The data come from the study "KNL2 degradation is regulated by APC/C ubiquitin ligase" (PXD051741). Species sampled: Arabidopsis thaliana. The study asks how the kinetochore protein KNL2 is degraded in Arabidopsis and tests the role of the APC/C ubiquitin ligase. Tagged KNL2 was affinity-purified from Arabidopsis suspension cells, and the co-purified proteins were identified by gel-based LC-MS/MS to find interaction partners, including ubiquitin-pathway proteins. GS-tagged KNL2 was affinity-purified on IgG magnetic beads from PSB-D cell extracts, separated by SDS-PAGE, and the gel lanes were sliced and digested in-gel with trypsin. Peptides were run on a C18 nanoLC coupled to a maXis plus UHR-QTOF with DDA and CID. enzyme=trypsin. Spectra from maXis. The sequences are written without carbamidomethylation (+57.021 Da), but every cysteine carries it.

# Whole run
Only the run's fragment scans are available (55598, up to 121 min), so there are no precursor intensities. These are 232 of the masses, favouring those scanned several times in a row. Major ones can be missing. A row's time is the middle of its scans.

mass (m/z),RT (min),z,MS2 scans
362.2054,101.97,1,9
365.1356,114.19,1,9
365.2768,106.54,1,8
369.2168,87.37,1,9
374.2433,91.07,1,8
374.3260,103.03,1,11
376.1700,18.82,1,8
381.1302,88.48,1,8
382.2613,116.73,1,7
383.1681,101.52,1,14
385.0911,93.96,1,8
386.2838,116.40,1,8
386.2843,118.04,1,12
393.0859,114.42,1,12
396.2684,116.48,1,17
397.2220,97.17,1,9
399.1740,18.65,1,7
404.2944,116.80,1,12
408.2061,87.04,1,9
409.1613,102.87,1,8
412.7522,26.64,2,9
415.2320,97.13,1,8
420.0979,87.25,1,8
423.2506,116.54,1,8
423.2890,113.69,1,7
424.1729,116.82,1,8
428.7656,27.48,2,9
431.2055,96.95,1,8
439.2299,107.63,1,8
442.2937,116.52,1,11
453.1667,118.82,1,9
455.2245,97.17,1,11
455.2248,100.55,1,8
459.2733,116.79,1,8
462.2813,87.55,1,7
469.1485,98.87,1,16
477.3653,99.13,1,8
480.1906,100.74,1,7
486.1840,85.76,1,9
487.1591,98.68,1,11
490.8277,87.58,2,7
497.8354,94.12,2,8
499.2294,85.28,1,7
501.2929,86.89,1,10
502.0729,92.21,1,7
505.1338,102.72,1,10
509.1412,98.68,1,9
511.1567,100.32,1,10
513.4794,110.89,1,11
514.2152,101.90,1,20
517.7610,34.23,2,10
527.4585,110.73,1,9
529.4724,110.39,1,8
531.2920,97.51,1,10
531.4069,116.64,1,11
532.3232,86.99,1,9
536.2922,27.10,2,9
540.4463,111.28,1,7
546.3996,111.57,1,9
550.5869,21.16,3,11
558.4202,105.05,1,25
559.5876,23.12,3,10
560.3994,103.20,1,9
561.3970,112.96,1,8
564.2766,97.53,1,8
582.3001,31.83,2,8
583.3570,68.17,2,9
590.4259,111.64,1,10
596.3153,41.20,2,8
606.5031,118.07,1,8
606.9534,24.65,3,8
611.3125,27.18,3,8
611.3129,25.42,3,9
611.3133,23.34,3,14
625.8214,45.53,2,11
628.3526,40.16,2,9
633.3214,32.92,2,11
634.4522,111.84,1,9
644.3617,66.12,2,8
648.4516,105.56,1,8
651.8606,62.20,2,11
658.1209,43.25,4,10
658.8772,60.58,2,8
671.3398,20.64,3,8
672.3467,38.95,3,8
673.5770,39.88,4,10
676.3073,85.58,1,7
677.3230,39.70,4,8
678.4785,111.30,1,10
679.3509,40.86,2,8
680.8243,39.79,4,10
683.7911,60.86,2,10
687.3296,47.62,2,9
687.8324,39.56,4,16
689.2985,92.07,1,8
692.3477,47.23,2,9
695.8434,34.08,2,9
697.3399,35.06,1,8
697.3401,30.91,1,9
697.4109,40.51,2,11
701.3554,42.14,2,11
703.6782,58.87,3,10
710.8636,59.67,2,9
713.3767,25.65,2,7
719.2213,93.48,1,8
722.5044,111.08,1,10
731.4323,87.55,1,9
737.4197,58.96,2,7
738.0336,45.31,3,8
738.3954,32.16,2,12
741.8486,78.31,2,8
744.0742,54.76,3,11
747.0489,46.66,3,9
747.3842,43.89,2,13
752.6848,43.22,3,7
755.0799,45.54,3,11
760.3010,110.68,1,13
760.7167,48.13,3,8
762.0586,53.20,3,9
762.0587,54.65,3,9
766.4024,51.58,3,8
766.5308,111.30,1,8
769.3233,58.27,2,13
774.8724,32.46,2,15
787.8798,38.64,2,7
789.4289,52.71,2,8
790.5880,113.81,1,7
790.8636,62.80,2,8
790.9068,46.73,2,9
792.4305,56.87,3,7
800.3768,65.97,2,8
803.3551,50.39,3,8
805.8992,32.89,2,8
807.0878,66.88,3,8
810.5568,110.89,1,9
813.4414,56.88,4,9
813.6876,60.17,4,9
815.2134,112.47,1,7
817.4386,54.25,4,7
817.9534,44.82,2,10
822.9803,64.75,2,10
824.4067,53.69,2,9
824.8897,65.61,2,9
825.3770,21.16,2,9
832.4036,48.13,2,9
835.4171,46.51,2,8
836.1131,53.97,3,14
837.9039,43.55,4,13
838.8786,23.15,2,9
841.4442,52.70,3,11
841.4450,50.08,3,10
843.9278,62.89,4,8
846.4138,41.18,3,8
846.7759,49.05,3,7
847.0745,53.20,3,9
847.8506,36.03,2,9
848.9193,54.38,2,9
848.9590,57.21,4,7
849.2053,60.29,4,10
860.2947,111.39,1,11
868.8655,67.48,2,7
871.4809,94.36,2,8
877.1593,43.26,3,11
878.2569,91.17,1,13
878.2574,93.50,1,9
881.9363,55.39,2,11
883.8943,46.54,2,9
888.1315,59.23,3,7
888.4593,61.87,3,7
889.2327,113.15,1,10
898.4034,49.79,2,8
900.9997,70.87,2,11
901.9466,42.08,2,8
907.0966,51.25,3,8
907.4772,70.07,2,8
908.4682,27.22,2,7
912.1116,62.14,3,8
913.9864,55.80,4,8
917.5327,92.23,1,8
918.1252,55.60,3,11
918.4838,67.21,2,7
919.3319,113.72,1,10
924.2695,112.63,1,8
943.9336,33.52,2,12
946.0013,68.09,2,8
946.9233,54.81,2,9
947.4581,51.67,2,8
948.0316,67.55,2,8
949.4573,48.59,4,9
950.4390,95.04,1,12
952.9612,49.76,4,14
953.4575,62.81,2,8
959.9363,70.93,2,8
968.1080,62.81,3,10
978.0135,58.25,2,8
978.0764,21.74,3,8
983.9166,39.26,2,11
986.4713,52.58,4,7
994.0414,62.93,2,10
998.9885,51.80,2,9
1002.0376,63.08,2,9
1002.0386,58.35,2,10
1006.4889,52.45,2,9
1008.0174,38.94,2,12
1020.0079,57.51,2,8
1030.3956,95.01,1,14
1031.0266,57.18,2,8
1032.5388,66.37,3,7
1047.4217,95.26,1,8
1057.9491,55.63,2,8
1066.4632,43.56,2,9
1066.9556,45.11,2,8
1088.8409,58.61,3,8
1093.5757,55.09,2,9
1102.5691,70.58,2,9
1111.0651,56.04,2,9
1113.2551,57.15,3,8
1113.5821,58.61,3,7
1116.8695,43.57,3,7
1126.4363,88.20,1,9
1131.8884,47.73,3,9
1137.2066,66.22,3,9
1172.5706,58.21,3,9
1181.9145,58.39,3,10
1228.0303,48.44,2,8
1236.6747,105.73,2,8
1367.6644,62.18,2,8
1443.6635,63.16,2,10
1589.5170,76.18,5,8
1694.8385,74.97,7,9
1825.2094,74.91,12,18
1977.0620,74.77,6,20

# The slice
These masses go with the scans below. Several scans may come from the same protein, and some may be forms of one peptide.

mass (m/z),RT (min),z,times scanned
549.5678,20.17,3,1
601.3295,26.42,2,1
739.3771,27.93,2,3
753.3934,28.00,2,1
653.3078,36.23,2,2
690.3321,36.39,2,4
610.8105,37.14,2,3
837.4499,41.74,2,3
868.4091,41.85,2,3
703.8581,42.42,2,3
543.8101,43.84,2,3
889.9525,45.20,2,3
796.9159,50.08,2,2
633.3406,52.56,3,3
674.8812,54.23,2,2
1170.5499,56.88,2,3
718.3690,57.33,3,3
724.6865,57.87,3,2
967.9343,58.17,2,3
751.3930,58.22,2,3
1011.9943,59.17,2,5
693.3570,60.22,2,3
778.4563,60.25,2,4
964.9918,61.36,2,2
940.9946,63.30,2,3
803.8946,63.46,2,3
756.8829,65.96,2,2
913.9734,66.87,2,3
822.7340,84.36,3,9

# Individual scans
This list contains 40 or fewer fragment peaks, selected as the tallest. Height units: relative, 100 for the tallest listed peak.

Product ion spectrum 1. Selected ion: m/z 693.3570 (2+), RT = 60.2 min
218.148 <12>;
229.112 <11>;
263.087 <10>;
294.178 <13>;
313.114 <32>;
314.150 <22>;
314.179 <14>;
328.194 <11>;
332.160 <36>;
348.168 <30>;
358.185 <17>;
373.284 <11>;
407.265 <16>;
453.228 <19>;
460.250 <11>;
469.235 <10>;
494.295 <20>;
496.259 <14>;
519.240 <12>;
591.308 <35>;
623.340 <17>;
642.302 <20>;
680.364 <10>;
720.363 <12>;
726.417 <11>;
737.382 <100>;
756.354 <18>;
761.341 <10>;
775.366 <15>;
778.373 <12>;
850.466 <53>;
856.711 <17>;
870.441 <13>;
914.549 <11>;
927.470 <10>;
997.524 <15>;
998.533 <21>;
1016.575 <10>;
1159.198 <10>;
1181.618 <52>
Labelled peaks: y2+ (294.178), int. FPS-H2O (314.150), int. FPS (332.160), y3+ (407.265), y4+ (494.295), y10++ (591.308), y5+ (623.340), y6-NH3+ (720.363), y6+ (737.382), y7+ (850.466), y8+ (997.524), y10+ (1181.618)
Top candidate: GFPSFINESIFK, probability 0.99

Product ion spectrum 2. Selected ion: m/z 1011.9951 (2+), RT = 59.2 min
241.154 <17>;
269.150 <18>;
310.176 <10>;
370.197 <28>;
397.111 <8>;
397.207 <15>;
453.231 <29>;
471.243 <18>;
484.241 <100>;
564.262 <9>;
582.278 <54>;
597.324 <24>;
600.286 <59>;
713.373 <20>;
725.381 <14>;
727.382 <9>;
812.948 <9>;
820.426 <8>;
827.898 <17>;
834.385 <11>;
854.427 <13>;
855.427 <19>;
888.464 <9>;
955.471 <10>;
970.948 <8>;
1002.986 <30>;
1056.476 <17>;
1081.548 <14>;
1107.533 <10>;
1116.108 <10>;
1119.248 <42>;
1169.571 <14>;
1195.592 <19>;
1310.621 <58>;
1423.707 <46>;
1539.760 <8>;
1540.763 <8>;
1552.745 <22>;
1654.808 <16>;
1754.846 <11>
Labelled peaks: a2+ (241.154), b2+ (269.150), y2+ (310.176), b3+ (370.197), y3+ (397.207), b4-H2O+ (453.231), b4+ (471.243), y4+ (484.241), b5-H2O+ (582.278), y5+ (597.324), b5+ (600.286), b6+ (713.373), y6+ (725.381), y7+ (854.427), p-H2O++ (1002.986), b9+ (1056.476), y9+ (1081.548), b10+ (1169.571), y10+ (1195.592), y11+ (1310.621), y12+ (1423.707), b13+ (1539.760), b13+ 13C (1540.763), y13+ (1552.745), y15+ (1754.846)
Top candidate: (+26.02)-ELTTEIDNNIEQISSYK, probability 0.90

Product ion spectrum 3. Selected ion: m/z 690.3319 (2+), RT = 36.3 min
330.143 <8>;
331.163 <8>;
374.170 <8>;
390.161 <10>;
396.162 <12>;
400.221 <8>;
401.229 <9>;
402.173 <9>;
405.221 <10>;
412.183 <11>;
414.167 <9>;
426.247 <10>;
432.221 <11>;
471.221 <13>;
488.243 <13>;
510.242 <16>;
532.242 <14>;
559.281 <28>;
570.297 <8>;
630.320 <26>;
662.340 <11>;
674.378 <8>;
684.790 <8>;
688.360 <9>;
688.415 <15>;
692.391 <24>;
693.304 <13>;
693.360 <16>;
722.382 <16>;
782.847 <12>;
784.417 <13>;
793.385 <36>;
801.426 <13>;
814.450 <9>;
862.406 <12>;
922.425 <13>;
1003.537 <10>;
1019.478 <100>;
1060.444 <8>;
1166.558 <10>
Labelled peaks: y3-NH3+ (374.170), y4-NH3+ (471.221), y4+ (488.243), y9++ (510.242), int. PEYAA (532.242), y5+ (559.281), y6+ (630.320), y7+ (793.385), y8+ (922.425), y9+ (1019.478)
Top candidate: VNFPEYAAPESR, probability 0.99

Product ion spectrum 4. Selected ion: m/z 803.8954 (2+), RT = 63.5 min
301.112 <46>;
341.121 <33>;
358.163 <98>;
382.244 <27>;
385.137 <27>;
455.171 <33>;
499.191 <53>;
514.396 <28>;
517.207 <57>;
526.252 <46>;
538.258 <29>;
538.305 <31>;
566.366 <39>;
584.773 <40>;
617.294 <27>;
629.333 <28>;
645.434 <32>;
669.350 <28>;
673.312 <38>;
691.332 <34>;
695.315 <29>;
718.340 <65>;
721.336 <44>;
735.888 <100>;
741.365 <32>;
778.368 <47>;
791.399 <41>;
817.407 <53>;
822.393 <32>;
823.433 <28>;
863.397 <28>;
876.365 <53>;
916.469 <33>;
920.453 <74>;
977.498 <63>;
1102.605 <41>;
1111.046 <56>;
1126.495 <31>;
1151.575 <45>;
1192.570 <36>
Labelled peaks: no ion series assigned
Top candidate: unassigned

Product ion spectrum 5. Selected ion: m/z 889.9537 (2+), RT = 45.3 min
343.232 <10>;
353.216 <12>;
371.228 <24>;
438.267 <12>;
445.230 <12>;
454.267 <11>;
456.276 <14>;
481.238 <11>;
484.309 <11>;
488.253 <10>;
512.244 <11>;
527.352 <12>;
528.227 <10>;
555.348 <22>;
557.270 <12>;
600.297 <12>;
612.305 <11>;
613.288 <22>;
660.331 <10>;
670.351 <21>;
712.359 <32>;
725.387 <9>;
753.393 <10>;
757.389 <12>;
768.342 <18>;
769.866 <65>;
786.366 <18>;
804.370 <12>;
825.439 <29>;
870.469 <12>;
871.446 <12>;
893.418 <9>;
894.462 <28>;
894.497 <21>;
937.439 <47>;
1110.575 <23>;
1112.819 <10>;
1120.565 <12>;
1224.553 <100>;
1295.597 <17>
Labelled peaks: a4+ (343.232), b4-H2O+ (353.216), b4+ (371.228), b5+ (484.309), a6+ (527.352), b6+ (555.348), y11+ (1224.553), y12+ (1295.597)
Top candidate: AVSLLAPVM(+15.99)GSEITCSK, probability 0.60; alternatively none of these, probability 0.40

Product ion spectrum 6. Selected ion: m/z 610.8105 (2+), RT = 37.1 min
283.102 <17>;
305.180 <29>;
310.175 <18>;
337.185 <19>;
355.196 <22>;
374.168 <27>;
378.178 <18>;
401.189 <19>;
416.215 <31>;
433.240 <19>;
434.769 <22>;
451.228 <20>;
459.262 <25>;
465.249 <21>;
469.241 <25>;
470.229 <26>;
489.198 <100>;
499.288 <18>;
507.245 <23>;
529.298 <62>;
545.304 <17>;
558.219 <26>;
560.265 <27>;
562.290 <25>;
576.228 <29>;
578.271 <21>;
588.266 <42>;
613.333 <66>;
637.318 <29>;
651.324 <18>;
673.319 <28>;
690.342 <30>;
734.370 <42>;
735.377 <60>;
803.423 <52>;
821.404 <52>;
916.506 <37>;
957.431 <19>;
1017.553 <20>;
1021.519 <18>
Labelled peaks: b5-H2O+ (469.241), b5-NH3+ (470.229), y5+ (637.318), y6+ (734.370), y7+ (821.404), b9-H2O+ (957.431), y9+ (1021.519)
Top candidate: QASLSPFEDVK, probability 0.90

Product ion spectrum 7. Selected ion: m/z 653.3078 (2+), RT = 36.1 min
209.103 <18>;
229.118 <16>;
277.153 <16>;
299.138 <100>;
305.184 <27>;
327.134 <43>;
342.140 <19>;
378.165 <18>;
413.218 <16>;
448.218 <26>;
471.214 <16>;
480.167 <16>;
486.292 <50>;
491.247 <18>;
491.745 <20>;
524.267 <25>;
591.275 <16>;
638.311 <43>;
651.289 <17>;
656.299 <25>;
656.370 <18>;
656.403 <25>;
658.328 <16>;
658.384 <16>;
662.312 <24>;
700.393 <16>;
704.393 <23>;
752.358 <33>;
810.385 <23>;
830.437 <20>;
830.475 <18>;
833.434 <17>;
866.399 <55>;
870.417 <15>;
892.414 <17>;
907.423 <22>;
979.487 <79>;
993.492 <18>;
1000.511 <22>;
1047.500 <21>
Labelled peaks: a2+ (299.138), y3+ (305.184), b2+ (327.134), y5+ (491.247), y6+ (638.311), y7+ (752.358), y8+ (866.399), y9+ (979.487)
Top candidate: YYLNNFADGTK, probability 0.99

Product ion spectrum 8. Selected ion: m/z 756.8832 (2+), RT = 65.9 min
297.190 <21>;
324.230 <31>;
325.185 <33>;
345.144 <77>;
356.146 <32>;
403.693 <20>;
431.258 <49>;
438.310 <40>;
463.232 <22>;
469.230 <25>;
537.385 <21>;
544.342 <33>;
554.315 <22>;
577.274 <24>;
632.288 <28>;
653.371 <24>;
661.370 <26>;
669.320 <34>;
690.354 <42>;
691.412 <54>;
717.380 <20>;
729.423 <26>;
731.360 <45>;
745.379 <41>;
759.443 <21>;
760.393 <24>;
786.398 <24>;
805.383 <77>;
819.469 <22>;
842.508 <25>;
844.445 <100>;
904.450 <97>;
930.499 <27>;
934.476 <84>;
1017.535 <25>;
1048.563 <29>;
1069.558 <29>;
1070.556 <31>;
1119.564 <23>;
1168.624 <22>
Labelled peaks: int. VPGA (325.185), y2+ (345.144), int. PEE (356.146), b4+ (469.230), int. PEELY (632.288), y6+ (669.320), a6+ (717.380), int. PEELYV (731.360), b6+ (745.379), b7+ (844.445), b10+ (1069.558), b10+ 13C (1070.556), b11+ (1168.624)
Top candidate: LPEELYVPGAVYY, probability 0.85; alternatively none of these, probability 0.15

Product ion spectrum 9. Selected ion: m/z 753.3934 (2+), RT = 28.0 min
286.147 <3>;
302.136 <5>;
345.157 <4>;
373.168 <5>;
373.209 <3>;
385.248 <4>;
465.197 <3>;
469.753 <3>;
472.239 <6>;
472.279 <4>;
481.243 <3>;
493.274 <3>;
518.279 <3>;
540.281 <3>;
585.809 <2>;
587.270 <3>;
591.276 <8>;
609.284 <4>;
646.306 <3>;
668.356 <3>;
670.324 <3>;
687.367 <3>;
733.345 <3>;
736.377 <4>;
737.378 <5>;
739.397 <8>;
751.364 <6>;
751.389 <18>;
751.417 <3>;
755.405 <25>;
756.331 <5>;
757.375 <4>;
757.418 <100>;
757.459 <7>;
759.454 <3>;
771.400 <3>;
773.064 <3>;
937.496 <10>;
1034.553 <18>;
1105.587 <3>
Labelled peaks: b3+ (302.136), b5+ (472.239), y9+ (937.496), y10+ (1034.553), y11+ (1105.587)
Top candidate: VSDVAPPPPSDPTVK, probability 0.90

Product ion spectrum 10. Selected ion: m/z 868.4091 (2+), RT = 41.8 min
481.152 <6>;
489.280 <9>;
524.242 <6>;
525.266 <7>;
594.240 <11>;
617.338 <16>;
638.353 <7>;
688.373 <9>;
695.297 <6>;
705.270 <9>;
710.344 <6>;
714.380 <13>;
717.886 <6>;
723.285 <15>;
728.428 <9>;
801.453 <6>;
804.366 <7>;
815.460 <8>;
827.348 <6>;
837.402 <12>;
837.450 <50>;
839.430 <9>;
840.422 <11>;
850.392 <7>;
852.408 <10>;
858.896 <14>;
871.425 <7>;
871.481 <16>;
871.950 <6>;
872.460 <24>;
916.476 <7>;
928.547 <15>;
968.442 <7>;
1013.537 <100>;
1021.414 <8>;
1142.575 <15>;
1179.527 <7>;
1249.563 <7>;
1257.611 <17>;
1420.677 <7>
Labelled peaks: y4+ (489.280), int. PDLAQ (525.266), b5+ (594.240), y5+ (617.338), y6+ (688.373), b6-H2O+ (705.270), b6+ (723.285), y7+ (801.453), y8+ (916.476), y9+ (1013.537), y10+ (1142.575), y11+ (1257.611), y12+ (1420.677)
Top candidate: IDSYDEPDLAQNLSR, probability 0.99

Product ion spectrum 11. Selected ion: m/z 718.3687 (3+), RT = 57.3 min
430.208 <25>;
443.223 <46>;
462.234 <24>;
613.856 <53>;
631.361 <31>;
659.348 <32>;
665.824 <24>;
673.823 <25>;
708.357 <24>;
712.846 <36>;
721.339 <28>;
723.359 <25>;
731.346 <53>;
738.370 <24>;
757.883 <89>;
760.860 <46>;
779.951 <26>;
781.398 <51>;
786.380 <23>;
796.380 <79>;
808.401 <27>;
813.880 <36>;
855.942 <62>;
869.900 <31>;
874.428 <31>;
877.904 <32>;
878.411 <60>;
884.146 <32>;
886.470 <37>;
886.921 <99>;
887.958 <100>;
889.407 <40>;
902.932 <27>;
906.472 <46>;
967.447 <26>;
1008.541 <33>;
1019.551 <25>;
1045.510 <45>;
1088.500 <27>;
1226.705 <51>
Labelled peaks: b4+ (443.223), y13++ (757.883), y15++ (855.942), y16++ (906.472)
Top candidate: NLNTPVPAIIQEYVDHSSR, probability 0.60; alternatively none of these, probability 0.40

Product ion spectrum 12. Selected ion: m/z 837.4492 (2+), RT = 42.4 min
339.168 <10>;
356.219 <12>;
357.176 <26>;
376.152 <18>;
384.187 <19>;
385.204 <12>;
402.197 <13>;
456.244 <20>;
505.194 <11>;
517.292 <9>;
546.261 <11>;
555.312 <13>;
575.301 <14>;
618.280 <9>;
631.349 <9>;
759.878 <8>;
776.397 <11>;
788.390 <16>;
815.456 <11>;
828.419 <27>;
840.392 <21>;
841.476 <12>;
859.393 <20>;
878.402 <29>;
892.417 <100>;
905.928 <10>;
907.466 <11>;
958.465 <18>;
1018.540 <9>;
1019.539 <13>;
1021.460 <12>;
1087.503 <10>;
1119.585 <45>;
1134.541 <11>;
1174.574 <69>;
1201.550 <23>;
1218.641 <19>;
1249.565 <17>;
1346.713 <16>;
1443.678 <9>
Labelled peaks: b4+ (385.204), b5+ (456.244), y4+ (517.292), b6+ (555.312), y9+ (1018.540), y10+ (1119.585), y11+ (1218.641), y13+ (1346.713)
Top candidate: VVEGAVTETSALLEQK, probability 0.90

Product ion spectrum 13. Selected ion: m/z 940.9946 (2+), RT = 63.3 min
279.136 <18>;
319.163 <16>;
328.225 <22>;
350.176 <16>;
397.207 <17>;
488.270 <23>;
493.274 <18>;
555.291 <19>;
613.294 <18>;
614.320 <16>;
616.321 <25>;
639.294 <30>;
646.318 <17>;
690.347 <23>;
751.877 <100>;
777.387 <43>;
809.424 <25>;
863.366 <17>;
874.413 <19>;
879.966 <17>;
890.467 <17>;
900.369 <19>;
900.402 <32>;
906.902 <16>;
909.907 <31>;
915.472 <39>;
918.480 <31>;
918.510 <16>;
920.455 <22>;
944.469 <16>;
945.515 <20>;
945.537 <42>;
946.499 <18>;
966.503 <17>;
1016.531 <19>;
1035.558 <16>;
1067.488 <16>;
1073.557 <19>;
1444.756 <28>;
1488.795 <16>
Labelled peaks: b6+ (639.294), b14-H2O++ (751.877)
Top candidate: (-17.03)-QDAIDLLQGHYIVAVSR, probability 0.60; alternatively none of these, probability 0.40

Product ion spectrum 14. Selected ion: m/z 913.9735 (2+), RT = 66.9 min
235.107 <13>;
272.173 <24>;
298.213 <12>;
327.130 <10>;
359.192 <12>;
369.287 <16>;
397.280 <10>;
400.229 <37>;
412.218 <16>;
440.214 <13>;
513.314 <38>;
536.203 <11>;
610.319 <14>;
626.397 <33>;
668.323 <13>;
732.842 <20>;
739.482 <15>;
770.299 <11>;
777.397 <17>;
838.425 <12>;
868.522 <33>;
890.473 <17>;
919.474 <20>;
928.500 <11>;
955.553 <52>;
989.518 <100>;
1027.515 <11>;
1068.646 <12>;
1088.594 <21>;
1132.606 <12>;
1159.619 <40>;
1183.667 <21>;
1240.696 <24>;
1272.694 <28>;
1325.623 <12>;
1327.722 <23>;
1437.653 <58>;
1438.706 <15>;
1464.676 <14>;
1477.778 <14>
Labelled peaks: int. PDN (327.130), int. PDNI (440.214), int. PDNIAV (610.319), b6+ (668.323), b8+ (838.425), y8+ (989.518), y9+ (1088.594), y10+ (1159.619), y11+ (1272.694)
Top candidate: EVPDNIAVPAFWEAIR, probability 0.90

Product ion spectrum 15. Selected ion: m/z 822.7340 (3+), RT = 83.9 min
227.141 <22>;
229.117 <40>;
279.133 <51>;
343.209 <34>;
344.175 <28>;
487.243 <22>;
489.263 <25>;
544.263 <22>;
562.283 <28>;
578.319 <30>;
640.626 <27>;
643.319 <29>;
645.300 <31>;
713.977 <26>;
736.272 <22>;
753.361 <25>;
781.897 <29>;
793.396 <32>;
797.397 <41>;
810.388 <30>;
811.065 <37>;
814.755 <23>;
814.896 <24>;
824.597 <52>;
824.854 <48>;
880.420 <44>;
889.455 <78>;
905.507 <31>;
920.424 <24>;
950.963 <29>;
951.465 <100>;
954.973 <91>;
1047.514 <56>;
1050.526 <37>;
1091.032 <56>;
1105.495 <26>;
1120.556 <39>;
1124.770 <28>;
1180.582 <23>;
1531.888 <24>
Labelled peaks: b2+ (229.117), y3+ (343.209), y7+ (793.396), y15++ (797.397), y8+ (880.420), y17++ (889.455), y9+ (951.465), y18++ (954.973), y20++ (1047.514), y10+ (1050.526), y21++ (1091.032)
Top candidate: IDGSGQMAITVDVEVASDTPHPAR, probability 0.90

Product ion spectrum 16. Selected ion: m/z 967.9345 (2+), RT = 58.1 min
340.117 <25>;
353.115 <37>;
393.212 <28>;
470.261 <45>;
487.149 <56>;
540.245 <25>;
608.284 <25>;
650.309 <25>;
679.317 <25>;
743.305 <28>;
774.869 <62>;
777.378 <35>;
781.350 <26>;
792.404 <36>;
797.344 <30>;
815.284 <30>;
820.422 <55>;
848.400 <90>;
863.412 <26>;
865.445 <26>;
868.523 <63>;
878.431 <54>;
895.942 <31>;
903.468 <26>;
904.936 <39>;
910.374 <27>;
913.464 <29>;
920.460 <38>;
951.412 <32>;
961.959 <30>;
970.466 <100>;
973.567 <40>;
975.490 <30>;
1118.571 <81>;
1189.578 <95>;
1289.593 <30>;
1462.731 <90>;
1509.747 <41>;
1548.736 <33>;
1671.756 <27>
Labelled peaks: y3+ (340.117), y4+ (487.149), b5+ (608.284), b6+ (679.317), b7+ (792.404), y7+ (815.284), y8-H2O+ (910.374), b8+ (920.460), y9-CH4SO+ (951.412)
Top candidate: FFANQALQSIDNVM(+15.99)M(+15.99)SS, probability 0.90

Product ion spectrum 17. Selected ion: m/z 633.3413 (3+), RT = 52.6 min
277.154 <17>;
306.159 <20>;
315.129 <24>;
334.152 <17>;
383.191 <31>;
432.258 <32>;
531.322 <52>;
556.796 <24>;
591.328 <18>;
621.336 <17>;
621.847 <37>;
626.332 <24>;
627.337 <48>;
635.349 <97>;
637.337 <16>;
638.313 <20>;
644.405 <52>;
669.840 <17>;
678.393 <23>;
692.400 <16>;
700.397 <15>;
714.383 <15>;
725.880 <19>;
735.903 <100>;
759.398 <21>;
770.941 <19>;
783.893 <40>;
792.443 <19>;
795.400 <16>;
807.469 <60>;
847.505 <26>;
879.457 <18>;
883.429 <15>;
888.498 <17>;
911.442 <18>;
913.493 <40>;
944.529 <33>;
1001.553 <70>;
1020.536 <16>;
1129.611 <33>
Labelled peaks: int. YI (277.154), b3+ (315.129), y4+ (432.258), y5+ (531.322), y10-NH3++ (556.796), y11++ (621.847), p-H2O+++ (627.337), b6-H2O+ (638.313), y6+ (644.405), y12++ (678.393), y13++ (735.903), y14++ (792.443), y7+ (807.469), b8-H2O+ (879.457), y8+ (944.529), y9+ (1001.553), y10+ (1129.611)
Top candidate: QDAIDLLQGHYIVAVSR, probability 0.99

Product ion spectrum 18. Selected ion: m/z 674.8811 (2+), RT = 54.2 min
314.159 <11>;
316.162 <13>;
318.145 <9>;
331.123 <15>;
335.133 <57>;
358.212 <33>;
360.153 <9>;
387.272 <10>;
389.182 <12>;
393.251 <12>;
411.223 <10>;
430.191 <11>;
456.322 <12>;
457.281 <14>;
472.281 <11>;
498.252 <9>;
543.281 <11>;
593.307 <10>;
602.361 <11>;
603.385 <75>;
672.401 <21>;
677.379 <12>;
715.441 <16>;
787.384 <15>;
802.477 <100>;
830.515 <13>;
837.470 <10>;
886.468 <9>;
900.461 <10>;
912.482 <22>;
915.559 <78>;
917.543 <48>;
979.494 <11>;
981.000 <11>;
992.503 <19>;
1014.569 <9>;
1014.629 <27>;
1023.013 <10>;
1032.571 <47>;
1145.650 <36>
Labelled peaks: b3+ (335.133), y3+ (387.272), y5+ (602.361), y6+ (715.441), y7+ (802.477), y8+ (915.559), y9+ (1014.629)
Top candidate: GNYVISLSQLVR, probability 0.99

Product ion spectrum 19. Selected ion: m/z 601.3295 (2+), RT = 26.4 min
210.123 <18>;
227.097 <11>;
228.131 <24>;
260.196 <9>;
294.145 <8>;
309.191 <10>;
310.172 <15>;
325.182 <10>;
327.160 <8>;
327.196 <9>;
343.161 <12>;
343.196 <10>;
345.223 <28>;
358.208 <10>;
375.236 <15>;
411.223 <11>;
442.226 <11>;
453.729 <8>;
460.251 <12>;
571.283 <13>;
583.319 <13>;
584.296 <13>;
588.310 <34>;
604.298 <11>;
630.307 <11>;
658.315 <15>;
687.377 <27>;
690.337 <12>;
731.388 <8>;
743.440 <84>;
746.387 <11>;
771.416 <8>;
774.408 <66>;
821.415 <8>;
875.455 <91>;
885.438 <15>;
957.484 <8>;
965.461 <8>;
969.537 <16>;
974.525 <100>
Labelled peaks: b2-H2O+ (210.123), b2+ (228.131), b3-H2O+ (309.191), b3-NH3+ (310.172), int. VQD (343.161), y3+ (345.223), b4-NH3+ (411.223), int. VQDV (442.226), y4+ (460.251), y5-NH3+ (571.283), y5+ (588.310), y6+ (687.377), y7+ (774.408), y8+ (875.455), y9+ (974.525)
Top candidate: QVVTSVQDVAR, probability 0.99

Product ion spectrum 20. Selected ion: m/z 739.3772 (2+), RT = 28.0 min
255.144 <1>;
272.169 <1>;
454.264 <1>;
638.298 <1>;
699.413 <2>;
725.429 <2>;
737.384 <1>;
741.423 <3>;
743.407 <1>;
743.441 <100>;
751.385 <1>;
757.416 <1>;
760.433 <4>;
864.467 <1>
Labelled peaks: y6+ (638.298), y7+ (751.385), y8+ (864.467)
Top candidate: NNQSGILISDSTTK, probability 0.60; alternatively none of these, probability 0.40

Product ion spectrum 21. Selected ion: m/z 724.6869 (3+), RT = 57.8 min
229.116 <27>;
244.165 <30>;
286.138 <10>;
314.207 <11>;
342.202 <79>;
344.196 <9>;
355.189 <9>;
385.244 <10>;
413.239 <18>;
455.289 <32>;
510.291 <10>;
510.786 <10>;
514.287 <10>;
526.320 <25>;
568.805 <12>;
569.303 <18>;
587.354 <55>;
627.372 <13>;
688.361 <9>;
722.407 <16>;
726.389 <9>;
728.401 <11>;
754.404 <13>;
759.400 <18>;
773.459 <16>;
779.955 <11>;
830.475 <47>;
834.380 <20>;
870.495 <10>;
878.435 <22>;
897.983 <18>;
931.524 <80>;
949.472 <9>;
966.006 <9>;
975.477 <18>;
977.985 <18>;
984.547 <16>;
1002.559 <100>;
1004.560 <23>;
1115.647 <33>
Labelled peaks: y2+ (244.165)
Top candidate: GSMPFM(+15.99)WEQVVDLTYKPK, probability 0.45; alternatively GSM(+15.99)PFMWEQVVDLTYKPK, probability 0.15; alternatively none of these, probability 0.40
Localization is not certain.

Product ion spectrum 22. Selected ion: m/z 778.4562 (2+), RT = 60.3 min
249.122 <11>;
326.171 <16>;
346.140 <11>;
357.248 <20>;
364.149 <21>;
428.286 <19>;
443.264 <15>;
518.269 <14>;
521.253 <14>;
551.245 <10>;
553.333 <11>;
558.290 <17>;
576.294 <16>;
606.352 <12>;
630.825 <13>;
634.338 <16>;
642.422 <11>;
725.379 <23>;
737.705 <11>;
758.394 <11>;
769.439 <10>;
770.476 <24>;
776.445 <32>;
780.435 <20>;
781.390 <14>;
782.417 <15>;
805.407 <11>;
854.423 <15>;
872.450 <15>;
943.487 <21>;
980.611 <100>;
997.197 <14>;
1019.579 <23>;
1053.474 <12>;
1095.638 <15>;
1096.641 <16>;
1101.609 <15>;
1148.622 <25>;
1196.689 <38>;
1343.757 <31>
Labelled peaks: int. FT (249.122), int. DPI (326.171), int. FTD-H2O (346.140), y3+ (357.248), int. FTD (364.149), y4+ (428.286), b4-H2O+ (443.264), int. PIQTL (553.333), b5-H2O+ (558.290), b5+ (576.294), y6+ (642.422), y7+ (770.476), y9+ (980.611), y10+ (1095.638), y10+ 13C (1096.641), y11+ (1196.689), y12+ (1343.757)
Top candidate: LVFTDPIQTLAPIK, probability 0.99

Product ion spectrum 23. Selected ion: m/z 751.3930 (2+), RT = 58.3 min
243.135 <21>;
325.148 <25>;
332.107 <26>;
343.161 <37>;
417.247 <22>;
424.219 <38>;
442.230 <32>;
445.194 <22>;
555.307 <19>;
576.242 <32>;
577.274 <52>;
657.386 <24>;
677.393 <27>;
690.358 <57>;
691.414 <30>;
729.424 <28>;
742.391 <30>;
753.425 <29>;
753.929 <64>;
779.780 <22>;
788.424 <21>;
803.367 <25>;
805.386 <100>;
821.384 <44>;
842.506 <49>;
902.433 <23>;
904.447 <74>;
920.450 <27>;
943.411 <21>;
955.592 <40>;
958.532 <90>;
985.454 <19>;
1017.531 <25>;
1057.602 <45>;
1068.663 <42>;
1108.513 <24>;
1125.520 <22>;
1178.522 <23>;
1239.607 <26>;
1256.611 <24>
Labelled peaks: b3+ (332.107), b4+ (445.194), p-H2O++ (742.391), b8+ (943.411), y8+ (958.532), y9+ (1057.602), b10-H2O+ (1125.520), b11+ (1256.611)
Top candidate: ESDLVDHFISLVK, probability 0.90

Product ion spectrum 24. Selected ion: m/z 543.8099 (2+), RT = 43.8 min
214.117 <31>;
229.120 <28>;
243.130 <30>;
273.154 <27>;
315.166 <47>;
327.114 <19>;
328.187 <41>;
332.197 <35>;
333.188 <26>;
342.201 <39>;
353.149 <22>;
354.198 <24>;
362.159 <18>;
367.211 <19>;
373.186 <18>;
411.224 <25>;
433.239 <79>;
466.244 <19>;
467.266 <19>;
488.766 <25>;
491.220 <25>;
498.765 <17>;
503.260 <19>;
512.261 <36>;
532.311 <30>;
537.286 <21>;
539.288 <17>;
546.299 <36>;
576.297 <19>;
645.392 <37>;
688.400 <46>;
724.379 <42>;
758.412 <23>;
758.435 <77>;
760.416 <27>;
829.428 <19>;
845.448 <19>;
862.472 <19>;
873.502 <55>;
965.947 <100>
Labelled peaks: b2+ (214.117), y3-NH3+ (315.166), int. VLD (328.187), y3+ (332.197), int. LDL (342.201), y4+ (433.239), y5+ (532.311), y6+ (645.392), y7+ (760.416), y8+ (873.502)
Top candidate: NVLDLVTNAK, probability 0.99

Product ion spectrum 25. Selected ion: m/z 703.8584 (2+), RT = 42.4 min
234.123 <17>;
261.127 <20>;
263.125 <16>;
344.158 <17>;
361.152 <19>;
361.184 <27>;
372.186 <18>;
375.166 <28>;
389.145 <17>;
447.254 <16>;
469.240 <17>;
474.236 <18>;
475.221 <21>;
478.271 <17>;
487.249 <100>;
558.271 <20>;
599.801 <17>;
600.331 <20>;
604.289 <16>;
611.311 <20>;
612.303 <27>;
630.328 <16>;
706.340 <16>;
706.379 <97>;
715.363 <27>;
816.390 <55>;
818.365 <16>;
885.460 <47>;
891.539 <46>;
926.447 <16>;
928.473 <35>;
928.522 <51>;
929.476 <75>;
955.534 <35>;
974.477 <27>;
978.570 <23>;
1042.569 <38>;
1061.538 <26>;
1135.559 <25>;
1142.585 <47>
Labelled peaks: y3-H2O+ (372.186), y4-H2O+ (469.240), y4+ (487.249), y5+ (600.331), y6+ (715.363), y8+ (885.460), y10+ (1135.559)
Top candidate: TGISYGLDLPENK, probability 0.90

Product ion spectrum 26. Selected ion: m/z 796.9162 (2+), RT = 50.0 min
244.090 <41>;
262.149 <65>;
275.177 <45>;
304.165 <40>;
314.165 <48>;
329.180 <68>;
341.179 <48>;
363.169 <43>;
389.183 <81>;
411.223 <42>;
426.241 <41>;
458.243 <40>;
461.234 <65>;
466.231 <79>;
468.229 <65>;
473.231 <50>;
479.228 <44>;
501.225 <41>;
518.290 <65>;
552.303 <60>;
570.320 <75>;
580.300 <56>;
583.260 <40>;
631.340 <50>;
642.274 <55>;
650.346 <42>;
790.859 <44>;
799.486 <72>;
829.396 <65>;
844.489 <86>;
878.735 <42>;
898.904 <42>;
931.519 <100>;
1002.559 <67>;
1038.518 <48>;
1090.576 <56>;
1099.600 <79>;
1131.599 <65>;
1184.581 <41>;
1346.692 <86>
Labelled peaks: b3+ (304.165), int. FGSA (363.169), y4+ (518.290), y7+ (844.489), y8+ (931.519), y9+ (1002.559), y10+ (1131.599), y13+ (1346.692)
Top candidate: VFGSAEASNLVTELR, probability 0.99

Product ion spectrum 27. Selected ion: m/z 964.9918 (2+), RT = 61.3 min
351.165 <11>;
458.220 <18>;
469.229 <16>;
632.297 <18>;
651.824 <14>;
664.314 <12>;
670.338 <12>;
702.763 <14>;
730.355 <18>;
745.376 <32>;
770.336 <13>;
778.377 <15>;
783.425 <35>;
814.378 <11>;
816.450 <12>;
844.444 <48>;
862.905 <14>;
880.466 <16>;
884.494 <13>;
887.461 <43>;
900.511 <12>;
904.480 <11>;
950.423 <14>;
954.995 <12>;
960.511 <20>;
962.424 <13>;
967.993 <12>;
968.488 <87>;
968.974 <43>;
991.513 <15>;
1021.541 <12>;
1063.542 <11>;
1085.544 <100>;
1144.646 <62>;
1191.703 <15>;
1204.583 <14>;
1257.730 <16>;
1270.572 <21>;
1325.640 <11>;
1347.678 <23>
Relative to scan 8, this peptide measures about 416.22 Da heavier. Recurring here: that scan's b4+, b6+ and b7+. Shifted by that mass: scan 8's y6+ to 1085.544 (y9+ here).
Labelled peaks: b4+ (469.229), int. PEELY (632.297), b6+ (745.376), a7+ (816.450), b7+ (844.444), y9-CH4SO+ (1021.541), y9+ (1085.544), y11+ (1347.678)
Top candidate: LPEELYVPGAVYYLM(+15.99)R, probability 0.90

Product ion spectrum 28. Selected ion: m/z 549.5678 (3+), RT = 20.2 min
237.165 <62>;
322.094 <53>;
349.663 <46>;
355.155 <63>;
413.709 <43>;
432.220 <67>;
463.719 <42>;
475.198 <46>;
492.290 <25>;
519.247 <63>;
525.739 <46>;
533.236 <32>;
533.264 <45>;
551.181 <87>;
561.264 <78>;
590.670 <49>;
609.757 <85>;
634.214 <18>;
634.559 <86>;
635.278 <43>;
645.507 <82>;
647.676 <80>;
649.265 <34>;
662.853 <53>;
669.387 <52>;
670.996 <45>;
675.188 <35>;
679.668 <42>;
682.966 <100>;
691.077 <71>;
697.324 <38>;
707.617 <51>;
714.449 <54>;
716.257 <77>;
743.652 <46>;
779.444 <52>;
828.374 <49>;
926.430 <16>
Labelled peaks: y5++ (349.663), y3+ (432.220), y7++ (463.719), y4+ (561.264), y7+ (926.430)
Top candidate: QMQM(+15.99)DAEVHEEQR, probability 0.60; alternatively QM(+15.99)QMDAEVHEEQR, probability 0.30
Localization is not certain.

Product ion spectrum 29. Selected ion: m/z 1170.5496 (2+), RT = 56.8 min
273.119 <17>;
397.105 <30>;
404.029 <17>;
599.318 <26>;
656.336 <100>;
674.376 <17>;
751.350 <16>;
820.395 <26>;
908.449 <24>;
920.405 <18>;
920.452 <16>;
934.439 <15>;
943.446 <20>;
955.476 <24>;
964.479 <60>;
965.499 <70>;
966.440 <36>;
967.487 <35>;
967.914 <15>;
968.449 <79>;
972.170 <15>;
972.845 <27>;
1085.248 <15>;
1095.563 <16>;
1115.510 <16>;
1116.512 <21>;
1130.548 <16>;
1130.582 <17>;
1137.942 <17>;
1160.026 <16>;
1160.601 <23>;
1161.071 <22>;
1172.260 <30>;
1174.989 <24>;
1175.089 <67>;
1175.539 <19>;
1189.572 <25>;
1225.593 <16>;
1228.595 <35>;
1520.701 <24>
Labelled peaks: y5+ (599.318), y6+ (656.336), b7+ (820.395), y9+ (955.476), b8-NH3+ (966.440), y10+ (1115.510), y10+ 13C (1116.512), b10+ (1225.593), y11+ (1228.595), y13+ (1520.701)
Top candidate: YMVANQLYELCEAVGPEPTR, probability 0.90

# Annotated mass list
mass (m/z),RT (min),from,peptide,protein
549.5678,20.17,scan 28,QMQM(+15.99)DAEVHEEQR (site uncertain),At2g44200/F6E13.34 (O64855)
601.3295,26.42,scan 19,QVVTSVQDVAR,MHK10.17
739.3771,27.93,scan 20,NNQSGILISDSTTK (uncertain),"MHK10.17, if the peptide is right"
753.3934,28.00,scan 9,VSDVAPPPPSDPTVK,At3g52120
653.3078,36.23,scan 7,YYLNNFADGTK,SAC7 (or a close relative)
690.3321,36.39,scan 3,VNFPEYAAPESR,ETFQO
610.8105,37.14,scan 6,QASLSPFEDVK,MHK10.17
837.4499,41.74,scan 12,VVEGAVTETSALLEQK,ALDH3H1
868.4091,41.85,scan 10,IDSYDEPDLAQNLSR,ITPK4
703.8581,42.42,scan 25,TGISYGLDLPENK,ITPK4
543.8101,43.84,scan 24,NVLDLVTNAK,MHK10.17
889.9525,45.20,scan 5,AVSLLAPVM(+15.99)GSEITCSK (uncertain),"PP2AA2 (or a close relative), if the peptide is right"
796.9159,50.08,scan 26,VFGSAEASNLVTELR,ALDH3H1
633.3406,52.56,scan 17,QDAIDLLQGHYIVAVSR,SAC7
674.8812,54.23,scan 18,GNYVISLSQLVR,ETFQO
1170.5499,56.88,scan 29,YMVANQLYELCEAVGPEPTR,PP2AA2 (or a close relative)
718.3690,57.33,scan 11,NLNTPVPAIIQEYVDHSSR (uncertain),"ITPK4, if the peptide is right"
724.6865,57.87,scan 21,GSMPFM(+15.99)WEQVVDLTYKPK (only a guess),"SAC7, if the peptide is right"
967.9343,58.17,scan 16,FFANQALQSIDNVM(+15.99)M(+15.99)SS,PP2AA2
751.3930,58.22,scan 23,ESDLVDHFISLVK,PP2AA2
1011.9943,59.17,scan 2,(+26.02)-ELTTEIDNNIEQISSYK,"KRT10 of Homo sapiens (or a close relative), a contaminant"
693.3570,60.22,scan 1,GFPSFINESIFK,MHK10.17
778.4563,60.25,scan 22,LVFTDPIQTLAPIK,a variant or close relative of TBCC domain-containing protein 1 (A0A5S9XLS9)
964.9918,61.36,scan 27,LPEELYVPGAVYYLM(+15.99)R,MHK10.17
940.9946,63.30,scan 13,(-17.03)-QDAIDLLQGHYIVAVSR (uncertain),"SAC7, if the peptide is right"
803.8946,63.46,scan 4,unknown,-
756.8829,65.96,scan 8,LPEELYVPGAVYY,MHK10.17
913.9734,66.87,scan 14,EVPDNIAVPAFWEAIR,ITPK4
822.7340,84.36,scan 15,IDGSGQMAITVDVEVASDTPHPAR,lacZ

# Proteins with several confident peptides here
- Scans 1, 6, 8, 19, 24 and 27: 6 peptides of Alpha/beta-Hydrolases superfamily protein (MHK10.17, F4IN30). These scans cover residues 165-175, 403-423, 463-478 and 534-545 of its 546 residues. Scan 20 may belong here too.
- Scans 3 and 18: 2 peptides of Electron transfer flavoprotein-ubiquinone oxidoreductase, mitochondrial (ETFQO, O22854). These scans cover residues 197-208 and 565-576 of its 633 residues.
- Scans 7 and 17: 2 peptides of Phosphoinositide phosphatase SAC7 (SAC7, Q9C5G5). These scans cover residues 488-515 of its 597 residues. 1 of the peptides could also come from a close relative. Scans 13 and 21 may belong here too.
- Scans 10, 14 and 25: 3 peptides of Inositol 1,3,4-trisphosphate 5/6-kinase 4 (ITPK4, O80568). These scans cover residues 41-53, 291-305 and 462-477 of its 488 residues. Scan 11 may belong here too.
- Scans 12 and 26: 2 peptides of Aldehyde dehydrogenase family 3 member H1 (ALDH3H1, Q70DU8). These scans cover residues 6-20 and 173-188 of its 484 residues.
- Scans 16, 23 and 29: 3 peptides of Serine/threonine-protein phosphatase 2A 65 kDa regulatory subunit A beta isoform (PP2AA2, Q38950). These scans cover residues 119-131, 259-278 and 571-587 of its 587 residues. 1 of the peptides could also come from a close relative. Scan 5 may belong here too.